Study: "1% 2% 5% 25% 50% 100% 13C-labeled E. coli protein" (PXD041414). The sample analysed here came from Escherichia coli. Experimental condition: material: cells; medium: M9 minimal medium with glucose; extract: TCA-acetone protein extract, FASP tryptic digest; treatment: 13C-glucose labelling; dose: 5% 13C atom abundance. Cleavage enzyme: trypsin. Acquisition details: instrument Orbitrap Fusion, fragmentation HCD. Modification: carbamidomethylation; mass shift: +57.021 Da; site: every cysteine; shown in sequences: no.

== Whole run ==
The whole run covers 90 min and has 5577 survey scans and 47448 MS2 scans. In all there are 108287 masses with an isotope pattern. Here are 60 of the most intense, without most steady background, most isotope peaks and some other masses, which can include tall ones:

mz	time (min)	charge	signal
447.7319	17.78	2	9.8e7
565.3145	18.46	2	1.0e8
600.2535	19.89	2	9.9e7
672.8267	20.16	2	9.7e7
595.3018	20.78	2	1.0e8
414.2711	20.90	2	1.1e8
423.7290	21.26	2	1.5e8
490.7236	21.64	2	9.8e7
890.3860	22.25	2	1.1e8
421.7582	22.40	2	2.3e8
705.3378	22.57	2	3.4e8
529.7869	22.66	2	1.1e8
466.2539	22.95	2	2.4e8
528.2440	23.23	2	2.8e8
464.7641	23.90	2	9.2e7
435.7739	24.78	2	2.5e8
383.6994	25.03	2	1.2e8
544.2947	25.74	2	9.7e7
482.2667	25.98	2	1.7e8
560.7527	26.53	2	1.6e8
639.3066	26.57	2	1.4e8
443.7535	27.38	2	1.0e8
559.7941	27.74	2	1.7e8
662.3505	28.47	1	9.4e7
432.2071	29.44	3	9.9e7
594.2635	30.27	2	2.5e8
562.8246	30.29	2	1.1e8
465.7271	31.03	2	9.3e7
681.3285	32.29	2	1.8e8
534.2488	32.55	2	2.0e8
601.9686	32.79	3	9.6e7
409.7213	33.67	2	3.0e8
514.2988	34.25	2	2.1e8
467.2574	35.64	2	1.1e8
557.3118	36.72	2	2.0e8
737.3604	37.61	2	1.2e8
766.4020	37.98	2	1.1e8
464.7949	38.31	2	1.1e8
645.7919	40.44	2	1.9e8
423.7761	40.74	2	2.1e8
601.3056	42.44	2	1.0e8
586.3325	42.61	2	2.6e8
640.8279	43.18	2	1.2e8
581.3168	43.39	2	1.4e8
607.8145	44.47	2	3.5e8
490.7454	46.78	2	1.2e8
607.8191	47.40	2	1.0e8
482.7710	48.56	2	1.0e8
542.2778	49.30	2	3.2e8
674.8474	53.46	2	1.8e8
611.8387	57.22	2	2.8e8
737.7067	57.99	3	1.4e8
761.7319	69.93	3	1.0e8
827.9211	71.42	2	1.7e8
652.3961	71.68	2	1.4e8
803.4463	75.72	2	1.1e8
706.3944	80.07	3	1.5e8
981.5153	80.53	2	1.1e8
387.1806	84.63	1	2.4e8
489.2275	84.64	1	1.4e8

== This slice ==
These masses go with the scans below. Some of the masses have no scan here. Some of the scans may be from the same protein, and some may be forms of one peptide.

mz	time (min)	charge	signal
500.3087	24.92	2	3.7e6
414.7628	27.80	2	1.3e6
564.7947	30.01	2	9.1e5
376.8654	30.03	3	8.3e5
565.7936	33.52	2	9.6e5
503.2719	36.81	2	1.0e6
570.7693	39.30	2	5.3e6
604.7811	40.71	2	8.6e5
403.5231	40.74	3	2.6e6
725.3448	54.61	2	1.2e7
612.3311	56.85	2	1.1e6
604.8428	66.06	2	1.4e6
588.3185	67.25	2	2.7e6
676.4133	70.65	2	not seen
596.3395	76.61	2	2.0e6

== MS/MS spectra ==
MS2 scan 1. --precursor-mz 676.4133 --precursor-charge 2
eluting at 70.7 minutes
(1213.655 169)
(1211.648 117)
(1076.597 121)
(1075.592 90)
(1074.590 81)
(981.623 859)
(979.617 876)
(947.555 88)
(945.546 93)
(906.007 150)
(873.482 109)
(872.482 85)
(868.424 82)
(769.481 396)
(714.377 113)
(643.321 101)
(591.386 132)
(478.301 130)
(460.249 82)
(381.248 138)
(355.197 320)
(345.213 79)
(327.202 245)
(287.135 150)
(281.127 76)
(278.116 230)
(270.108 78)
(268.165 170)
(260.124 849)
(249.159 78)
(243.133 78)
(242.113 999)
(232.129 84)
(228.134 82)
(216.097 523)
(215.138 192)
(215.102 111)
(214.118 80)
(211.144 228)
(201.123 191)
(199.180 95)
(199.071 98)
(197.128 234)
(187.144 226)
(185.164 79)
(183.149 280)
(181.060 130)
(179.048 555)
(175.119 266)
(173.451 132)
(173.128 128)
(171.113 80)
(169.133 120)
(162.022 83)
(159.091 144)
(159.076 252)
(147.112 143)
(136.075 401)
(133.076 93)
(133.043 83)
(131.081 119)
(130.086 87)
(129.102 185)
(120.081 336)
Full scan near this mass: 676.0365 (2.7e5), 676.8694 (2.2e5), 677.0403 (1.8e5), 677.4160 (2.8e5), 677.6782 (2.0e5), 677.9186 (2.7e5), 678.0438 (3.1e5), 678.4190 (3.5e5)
Call: SATLPLPAVILEK - good
Source protein: Inosine/xanthosine triphosphatase (yjjX, Q8XB14)
Ion assignments: y1-H2O (129.102), y1-NH3 (130.086), a2 (131.081), y1 (147.112), b2 (159.076), a3 (232.129), b3-H2O (242.113), b3 (260.124), int(PAV) (268.165), b4-H2O (355.197), int(LPAV) (381.248), int(PLPAV) (478.301), int(PLPAVI) (591.386), y7 (769.481), y9 (979.617)

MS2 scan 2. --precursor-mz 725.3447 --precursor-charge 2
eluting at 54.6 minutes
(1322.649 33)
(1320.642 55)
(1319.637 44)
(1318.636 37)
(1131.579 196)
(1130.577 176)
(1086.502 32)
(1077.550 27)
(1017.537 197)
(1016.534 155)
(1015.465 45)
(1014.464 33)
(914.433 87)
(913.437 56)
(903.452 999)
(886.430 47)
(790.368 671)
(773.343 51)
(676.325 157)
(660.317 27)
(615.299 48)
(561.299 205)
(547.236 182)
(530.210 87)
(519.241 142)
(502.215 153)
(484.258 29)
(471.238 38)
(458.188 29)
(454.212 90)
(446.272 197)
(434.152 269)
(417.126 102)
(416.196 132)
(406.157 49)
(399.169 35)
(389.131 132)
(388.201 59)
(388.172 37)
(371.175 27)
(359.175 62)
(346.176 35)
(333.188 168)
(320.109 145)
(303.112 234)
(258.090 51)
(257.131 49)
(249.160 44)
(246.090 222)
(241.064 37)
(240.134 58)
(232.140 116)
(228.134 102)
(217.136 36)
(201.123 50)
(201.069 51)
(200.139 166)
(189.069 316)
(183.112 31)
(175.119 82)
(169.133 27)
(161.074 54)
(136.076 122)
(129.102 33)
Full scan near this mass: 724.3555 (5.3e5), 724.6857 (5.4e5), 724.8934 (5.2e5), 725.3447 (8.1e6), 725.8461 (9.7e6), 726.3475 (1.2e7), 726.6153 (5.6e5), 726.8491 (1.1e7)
Call: MGMNIINDDITGR - firm
Source protein: Protein/nucleic acid deglycase 1 (hchA, P31658)
Ion assignments: a2 (161.074), y1 (175.119), b2 (189.069), int(NI-CO) (200.139), int(NI) (228.134), y2 (232.140), int(MN) (246.090), int(GMN) (303.112), b3 (320.109), y3 (333.188), int(MNI) (359.175), a4 (406.157), int(GMNI) (416.196), b4-NH3 (417.126), b4 (434.152), y4 (446.272), int(INDD) (458.188), a5 (519.241), b5-NH3 (530.210), b5 (547.236), y5 (561.299), b6 (660.317), y6 (676.325), y7-NH3 (773.343), y7 (790.368), y8-NH3 (886.430), y8 (903.452), y9 (1016.534), y9 M+1 (1017.537), y10 (1130.577), y10 M+1 (1131.579), y12 (1318.636), y12 M+1 (1319.637), y12 M+2 (1320.642)

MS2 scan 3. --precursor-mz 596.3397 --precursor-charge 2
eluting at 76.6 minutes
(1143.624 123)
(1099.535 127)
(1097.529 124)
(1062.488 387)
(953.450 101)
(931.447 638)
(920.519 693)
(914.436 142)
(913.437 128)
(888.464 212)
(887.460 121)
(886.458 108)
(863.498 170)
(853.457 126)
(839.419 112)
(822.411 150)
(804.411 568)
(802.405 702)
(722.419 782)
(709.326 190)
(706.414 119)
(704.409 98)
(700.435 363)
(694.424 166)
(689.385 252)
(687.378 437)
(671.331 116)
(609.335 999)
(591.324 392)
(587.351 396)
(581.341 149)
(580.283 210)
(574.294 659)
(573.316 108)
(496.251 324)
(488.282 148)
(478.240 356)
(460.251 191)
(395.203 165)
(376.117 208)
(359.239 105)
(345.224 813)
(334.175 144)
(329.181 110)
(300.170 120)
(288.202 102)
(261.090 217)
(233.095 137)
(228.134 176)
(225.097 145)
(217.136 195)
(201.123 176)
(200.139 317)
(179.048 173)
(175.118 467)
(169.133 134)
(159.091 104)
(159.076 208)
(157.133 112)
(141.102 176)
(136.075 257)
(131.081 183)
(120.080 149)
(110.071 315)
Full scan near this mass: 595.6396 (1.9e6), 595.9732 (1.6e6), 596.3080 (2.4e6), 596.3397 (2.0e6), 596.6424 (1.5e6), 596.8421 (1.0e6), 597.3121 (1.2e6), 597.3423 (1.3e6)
Call: SAIGYIVEALR - firm
Source protein: D-mannonate oxidoreductase (uxuB, P39160)
Ion assignments: a2 (131.081), imm. Y (136.075), b2 (159.076), y1 (175.118), y2 (288.202), b4 (329.181), int(IGY) (334.175), y3 (359.239), y4 (488.282), y5 (587.351), y6 (700.435), y7 (863.498), b9-H2O (886.458), b9-H2O M+1 (887.460), y8 (920.519)

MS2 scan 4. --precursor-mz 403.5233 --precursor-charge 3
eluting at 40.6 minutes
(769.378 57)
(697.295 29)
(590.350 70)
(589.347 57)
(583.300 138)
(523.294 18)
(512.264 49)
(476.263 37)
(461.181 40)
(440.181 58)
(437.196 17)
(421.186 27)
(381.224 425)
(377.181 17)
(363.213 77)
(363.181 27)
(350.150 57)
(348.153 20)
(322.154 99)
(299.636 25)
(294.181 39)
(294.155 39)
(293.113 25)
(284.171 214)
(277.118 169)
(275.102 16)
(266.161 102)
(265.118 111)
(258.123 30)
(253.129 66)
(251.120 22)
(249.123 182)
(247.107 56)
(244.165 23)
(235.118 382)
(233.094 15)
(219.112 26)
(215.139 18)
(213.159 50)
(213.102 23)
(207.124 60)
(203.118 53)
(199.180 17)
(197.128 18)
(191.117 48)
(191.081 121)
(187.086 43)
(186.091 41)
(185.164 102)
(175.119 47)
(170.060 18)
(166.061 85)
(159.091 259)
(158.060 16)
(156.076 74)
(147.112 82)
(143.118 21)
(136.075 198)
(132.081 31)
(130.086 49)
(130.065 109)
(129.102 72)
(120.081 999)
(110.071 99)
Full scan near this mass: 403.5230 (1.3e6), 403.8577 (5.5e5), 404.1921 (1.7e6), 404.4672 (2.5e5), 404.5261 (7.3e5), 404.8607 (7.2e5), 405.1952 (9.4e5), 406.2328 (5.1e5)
Call: FEYWAMPHK - firm
Source protein: Protein/nucleic acid deglycase 1 (hchA, P31658)
Ion assignments: imm. H (110.071), imm. F (120.081), y1-H2O (129.102), y1-NH3 (130.086), imm. Y (136.075), y1 (147.112), imm. W (159.091), y3++ (191.117), int(PH-CO) (207.124), int(PH) (235.118), a2 (249.123), int(WA) (258.123), int(EY-CO) (265.118), y2-H2O (266.161), int(EY-H2O) (275.102), b2 (277.118), y2 (284.171), int(EY) (293.113), int(YW-CO) (322.154), int(YW) (350.150), y3-H2O (363.213), y3 (381.224), int(YWA) (421.186), int(AMPH) (437.196), b3 (440.181), y4 (512.264), y5 (583.300), b5 (697.295), y6 (769.378)

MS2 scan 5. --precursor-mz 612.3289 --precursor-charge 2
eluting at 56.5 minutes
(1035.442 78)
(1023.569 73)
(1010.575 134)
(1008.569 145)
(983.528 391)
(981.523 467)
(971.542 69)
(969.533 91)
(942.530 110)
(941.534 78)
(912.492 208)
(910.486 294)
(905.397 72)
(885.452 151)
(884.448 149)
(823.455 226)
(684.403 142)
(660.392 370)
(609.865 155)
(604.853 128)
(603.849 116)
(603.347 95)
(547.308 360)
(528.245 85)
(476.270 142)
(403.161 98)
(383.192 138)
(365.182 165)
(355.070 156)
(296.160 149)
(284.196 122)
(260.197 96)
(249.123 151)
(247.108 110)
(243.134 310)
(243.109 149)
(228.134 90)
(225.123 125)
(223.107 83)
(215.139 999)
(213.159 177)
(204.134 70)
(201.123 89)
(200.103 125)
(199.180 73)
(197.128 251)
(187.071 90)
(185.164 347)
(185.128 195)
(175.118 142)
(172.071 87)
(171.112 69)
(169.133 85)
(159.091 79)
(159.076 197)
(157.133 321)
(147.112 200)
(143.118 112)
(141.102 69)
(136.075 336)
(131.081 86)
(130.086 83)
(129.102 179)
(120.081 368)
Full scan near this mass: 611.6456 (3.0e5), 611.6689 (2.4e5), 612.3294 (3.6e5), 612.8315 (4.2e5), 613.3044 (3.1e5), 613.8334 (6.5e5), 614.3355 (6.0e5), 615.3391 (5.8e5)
Call: EIASYLASELK - firm
Source protein: Protoporphyrinogen IX dehydrogenase [quinone] (hemG, P0ACB6)
Ion assignments: y1-H2O (129.102), y1-NH3 (130.086), imm. Y (136.075), y1 (147.112), a2 (215.139), b2-H2O (225.123), b2 (243.134), y2 (260.197), b3-H2O (296.160), b4-H2O (383.192), y4 (476.270), y5 (547.308), y6 (660.392), y7 (823.455), y8 (910.486), y9 (981.523)

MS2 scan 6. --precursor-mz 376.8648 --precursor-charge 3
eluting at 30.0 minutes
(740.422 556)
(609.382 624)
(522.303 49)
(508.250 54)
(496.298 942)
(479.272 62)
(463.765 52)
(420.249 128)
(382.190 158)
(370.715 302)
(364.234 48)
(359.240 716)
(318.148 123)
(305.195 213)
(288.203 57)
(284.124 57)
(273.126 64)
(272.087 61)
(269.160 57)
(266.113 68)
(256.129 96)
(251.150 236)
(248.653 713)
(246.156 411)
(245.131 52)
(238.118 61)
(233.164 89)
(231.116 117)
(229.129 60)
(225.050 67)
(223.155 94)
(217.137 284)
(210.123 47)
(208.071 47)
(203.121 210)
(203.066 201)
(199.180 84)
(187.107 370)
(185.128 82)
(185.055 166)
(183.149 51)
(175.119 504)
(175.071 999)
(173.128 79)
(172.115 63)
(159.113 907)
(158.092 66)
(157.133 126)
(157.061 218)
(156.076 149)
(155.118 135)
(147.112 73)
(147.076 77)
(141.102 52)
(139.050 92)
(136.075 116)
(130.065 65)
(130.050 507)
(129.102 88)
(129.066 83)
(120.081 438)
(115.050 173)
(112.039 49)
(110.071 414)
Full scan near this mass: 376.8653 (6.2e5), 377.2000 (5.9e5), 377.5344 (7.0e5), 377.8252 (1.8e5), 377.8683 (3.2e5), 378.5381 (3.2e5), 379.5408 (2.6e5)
Call: DSSVMLHLAR - firm
Source protein: Sulfate adenylyltransferase subunit 2 (cysD, Q8X7X4)
Ion assignments: imm. H (110.071), int(LA-CO) (157.133), y1-NH3 (158.092), int(SV-CO) (159.113), a2 (175.071), y1 (175.119), b2-H2O (185.055), int(LA) (185.128), int(SV) (187.107), b2 (203.066), int(VM-CO) (203.121), int(ML-CO) (217.137), int(LH-CO) (223.155), y2-NH3 (229.129), int(VM) (231.116), int(ML) (245.131), y2 (246.156), y4++ (248.653), int(LH) (251.150), b3-H2O (272.087), y5++ (305.195), int(SVM) (318.148), y3 (359.240), int(LHL) (364.234), y6++ (370.715), int(MLH) (382.190), y7++ (420.249), y8++ (463.765), y4-NH3 (479.272), y4 (496.298), y5 (609.382), y6 (740.422)

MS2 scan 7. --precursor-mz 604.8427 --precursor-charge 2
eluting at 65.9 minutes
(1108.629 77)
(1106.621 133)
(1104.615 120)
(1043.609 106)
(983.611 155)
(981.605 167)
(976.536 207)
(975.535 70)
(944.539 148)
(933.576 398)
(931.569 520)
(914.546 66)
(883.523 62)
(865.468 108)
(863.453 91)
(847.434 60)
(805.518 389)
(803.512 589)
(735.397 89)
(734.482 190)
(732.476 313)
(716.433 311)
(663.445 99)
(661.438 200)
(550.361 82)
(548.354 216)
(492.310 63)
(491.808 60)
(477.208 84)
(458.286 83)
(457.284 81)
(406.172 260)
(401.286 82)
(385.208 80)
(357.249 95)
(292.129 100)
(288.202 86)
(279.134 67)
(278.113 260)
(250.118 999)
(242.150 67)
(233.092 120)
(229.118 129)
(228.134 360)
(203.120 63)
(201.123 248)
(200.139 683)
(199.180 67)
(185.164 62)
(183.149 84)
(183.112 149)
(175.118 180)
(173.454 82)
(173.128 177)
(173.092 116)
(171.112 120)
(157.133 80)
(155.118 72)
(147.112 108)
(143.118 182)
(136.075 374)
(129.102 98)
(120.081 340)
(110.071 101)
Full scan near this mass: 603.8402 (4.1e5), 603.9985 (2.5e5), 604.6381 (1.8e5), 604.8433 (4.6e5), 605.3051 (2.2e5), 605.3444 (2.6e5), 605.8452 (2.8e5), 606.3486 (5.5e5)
Call: NYQAALFILR - firm
Source protein: Oligopeptidase A (prlC, P27298)
Ion assignments: imm. F (120.081), imm. Y (136.075), y1 (175.118), a2 (250.118), b2 (278.113), y2 (288.202), y3 (401.286), b3 (406.172), b4 (477.208), y4 (548.354), y5 (661.438), y6 (732.476), y7 (803.512), y8-NH3 (914.546), y8 (931.569)

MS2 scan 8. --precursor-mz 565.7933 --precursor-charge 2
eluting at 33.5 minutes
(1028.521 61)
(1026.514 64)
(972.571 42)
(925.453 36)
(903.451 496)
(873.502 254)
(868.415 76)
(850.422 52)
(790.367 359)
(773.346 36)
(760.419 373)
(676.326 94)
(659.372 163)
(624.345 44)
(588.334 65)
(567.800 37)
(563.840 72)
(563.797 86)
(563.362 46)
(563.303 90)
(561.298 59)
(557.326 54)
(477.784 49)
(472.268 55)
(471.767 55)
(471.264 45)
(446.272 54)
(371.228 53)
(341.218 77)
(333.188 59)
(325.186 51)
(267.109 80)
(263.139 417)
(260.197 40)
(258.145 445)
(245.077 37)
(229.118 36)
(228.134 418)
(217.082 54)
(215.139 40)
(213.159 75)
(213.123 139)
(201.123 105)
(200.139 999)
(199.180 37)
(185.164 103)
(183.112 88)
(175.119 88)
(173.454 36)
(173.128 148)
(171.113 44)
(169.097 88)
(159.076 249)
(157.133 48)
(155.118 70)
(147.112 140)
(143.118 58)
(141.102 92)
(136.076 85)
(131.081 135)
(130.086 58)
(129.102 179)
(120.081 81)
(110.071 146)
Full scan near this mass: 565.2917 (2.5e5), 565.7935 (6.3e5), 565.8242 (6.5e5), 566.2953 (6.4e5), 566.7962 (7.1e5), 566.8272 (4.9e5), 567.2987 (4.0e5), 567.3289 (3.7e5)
Relative to scan 2, this peptide measures about 319.10 Da lighter. Recurring here: that scan's y1, y3, y4, y5, y6, y7 and y8. Moved by the same mass: that scan's b5 to 228.134 (b2 here), b6 to 341.218 (b3 here).
Call: NIINDDITGR - firm
Source protein: Protein/nucleic acid deglycase 1 (hchA, P31658)
Ion assignments: y1 (175.119), a2 (200.139), b2 (228.134), y3 (333.188), b3 (341.218), y4 (446.272), y5 (561.298), y6 (676.326), y7-NH3 (773.346), y7 (790.367), y8 (903.451)

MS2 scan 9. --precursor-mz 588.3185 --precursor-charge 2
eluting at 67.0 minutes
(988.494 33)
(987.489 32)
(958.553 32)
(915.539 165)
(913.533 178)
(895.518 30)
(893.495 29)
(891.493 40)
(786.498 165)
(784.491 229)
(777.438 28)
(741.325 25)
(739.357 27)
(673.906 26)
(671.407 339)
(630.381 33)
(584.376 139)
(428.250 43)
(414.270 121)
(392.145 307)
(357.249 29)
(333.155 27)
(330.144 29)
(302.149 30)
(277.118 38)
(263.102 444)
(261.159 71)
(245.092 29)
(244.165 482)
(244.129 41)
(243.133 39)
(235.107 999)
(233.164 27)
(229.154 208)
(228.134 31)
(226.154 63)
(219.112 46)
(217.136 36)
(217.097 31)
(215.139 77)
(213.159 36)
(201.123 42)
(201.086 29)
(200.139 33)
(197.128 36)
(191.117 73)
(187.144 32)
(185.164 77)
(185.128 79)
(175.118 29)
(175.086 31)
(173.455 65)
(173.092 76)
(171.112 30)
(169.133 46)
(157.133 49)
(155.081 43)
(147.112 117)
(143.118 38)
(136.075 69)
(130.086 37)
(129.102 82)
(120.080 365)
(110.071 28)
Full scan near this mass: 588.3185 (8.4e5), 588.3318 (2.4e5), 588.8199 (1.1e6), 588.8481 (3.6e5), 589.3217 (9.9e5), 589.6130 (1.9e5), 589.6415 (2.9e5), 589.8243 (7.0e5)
Call: DFELSGIGLPK - firm
Source protein: Oligopeptidase A (prlC, P27298)
Ion assignments: imm. F (120.080), y1-H2O (129.102), y1-NH3 (130.086), int(GI-CO) (143.118), y1 (147.112), int(GI) (171.112), int(LS) (201.123), int(EL-CO) (215.139), y2-H2O (226.154), int(GIG) (228.134), a2 (235.107), int(EL) (243.133), y2 (244.165), b2-H2O (245.092), b2 (263.102), int(FE) (277.118), y3 (357.249), b3 (392.145), y4 (414.270), y6 (584.376), y7 (671.407), y8 (784.491), y9-H2O (895.518), y9 (913.533)

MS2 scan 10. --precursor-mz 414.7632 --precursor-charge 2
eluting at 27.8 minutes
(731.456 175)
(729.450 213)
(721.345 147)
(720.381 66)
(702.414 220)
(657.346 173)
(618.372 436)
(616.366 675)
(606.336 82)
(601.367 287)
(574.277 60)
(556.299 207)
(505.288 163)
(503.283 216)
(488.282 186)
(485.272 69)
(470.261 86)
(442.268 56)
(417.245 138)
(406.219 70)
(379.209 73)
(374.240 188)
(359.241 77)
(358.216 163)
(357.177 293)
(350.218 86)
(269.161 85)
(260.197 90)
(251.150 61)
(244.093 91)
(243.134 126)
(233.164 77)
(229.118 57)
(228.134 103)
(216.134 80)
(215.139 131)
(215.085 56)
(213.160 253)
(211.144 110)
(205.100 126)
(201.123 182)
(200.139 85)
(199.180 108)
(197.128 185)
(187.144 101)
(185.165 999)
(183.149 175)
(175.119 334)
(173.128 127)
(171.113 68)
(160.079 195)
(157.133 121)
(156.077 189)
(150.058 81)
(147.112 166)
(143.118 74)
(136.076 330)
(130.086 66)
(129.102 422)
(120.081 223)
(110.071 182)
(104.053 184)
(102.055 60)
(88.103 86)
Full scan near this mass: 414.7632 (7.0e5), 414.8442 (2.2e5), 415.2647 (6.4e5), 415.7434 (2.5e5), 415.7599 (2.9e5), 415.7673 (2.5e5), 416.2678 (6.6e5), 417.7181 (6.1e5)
Call: VLIENLK - good; VLLENIK - speculative
I/L variants: identical fragment masses.
Source protein: D-mannonate oxidoreductase (uxuB, P39160)
Ion assignments (first sequence): imm. E (102.055), y1-H2O (129.102), y1-NH3 (130.086), y1 (147.112), a2 (185.165), b2 (213.160), y2 (260.197), int(IEN) (357.177), y3 (374.240), int(LIEN) (470.261), y4-H2O (485.272), y4 (503.283), y5 (616.366), y6 (729.450)

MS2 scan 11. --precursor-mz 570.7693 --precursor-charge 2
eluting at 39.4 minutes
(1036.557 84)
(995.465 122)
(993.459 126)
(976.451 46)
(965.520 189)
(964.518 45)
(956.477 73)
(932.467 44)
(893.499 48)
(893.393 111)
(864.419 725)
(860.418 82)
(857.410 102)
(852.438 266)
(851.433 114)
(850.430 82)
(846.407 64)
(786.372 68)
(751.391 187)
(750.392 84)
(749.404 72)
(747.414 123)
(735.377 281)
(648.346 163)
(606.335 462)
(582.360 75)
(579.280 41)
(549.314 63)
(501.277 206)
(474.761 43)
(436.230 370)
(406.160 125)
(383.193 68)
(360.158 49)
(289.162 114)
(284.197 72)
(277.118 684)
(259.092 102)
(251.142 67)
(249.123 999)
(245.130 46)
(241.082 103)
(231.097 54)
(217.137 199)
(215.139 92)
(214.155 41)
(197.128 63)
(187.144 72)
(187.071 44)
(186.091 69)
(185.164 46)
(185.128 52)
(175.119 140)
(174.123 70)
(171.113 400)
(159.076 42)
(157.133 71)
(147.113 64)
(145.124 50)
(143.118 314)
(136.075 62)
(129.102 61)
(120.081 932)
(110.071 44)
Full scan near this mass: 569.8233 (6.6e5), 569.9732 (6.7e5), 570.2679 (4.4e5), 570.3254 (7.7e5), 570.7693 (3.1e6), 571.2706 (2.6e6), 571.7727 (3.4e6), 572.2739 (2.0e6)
Call: FEEEGIFNR - firm
Source protein: Oligopeptidase A (prlC, P27298)
Ion assignments: imm. F (120.081), int(GI-CO) (143.118), int(EG-CO) (159.076), int(GI) (171.113), y1 (175.119), int(EG) (187.071), int(EE-CO) (231.097), int(EE-H2O) (241.082), a2 (249.123), int(EE) (259.092), b2 (277.118), y2 (289.162), b3 (406.160), y3 (436.230), y4 (549.314), y5 (606.335), y6 (735.377), y7-H2O (846.407), y7 (864.419), y8 (993.459)

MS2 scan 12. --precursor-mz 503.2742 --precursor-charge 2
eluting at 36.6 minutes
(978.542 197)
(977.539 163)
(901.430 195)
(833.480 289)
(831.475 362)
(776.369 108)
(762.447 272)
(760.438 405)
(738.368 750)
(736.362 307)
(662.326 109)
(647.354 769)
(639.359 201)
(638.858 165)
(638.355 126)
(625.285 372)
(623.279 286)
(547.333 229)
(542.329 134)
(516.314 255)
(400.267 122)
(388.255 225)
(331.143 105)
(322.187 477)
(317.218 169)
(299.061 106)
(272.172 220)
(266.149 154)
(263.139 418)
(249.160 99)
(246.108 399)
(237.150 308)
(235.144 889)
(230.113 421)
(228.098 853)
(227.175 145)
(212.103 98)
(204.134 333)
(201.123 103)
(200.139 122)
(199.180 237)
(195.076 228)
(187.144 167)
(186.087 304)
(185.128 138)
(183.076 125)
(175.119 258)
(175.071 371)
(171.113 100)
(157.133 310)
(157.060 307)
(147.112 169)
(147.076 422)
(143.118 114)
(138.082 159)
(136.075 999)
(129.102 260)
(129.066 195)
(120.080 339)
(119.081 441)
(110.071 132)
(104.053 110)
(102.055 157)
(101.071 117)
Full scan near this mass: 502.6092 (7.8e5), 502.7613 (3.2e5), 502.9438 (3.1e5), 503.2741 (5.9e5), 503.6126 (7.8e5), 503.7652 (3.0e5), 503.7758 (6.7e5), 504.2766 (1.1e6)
Call: SSALMQALGK - firm
Source protein: Inner membrane protein YedI (yedI, P46125)
Ion assignments: imm. Q (101.071), imm. M (104.053), y1-H2O (129.102), a2 (147.076), y1 (147.112), b2-H2O (157.060), b2 (175.071), y2 (204.134), b3-H2O (228.098), b3 (246.108), y3 (317.218), int(MQA) (331.143), y4 (388.255), y5 (516.314), y6 (647.354), y7 (760.438), y8 (831.475)

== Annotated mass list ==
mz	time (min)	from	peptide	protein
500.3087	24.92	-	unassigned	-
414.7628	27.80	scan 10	VLIENLK	uxuB
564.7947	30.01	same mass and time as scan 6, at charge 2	DSSVMLHLAR	cysD
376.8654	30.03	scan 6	DSSVMLHLAR	cysD
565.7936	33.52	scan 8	NIINDDITGR	hchA
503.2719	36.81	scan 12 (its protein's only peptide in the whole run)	SSALMQALGK	yedI (rests on one peptide)
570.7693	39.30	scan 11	FEEEGIFNR	prlC
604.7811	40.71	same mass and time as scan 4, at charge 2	FEYWAMPHK	hchA
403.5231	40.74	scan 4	FEYWAMPHK	hchA
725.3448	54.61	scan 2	MGMNIINDDITGR	hchA
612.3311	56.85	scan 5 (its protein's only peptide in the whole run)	EIASYLASELK	hemG (rests on one peptide)
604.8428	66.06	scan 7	NYQAALFILR	prlC
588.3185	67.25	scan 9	DFELSGIGLPK	prlC
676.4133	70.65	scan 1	SATLPLPAVILEK	yjjX
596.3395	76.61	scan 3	SAIGYIVEALR	uxuB

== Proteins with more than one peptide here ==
- Scans 2, 4 and 8: 3 peptides of Protein/nucleic acid deglycase 1 (hchA, P31658). These scans cover residues 104-112 and 238-250 of its 283 residues.
- Scans 3 and 10: 2 peptides of D-mannonate oxidoreductase (uxuB, P39160). These scans cover residues 67-73 and 160-170 of its 486 residues.
- Scans 7, 9 and 11: 3 peptides of Oligopeptidase A (prlC, P27298). These scans cover residues 136-146, 541-550 and 628-636 of its 680 residues.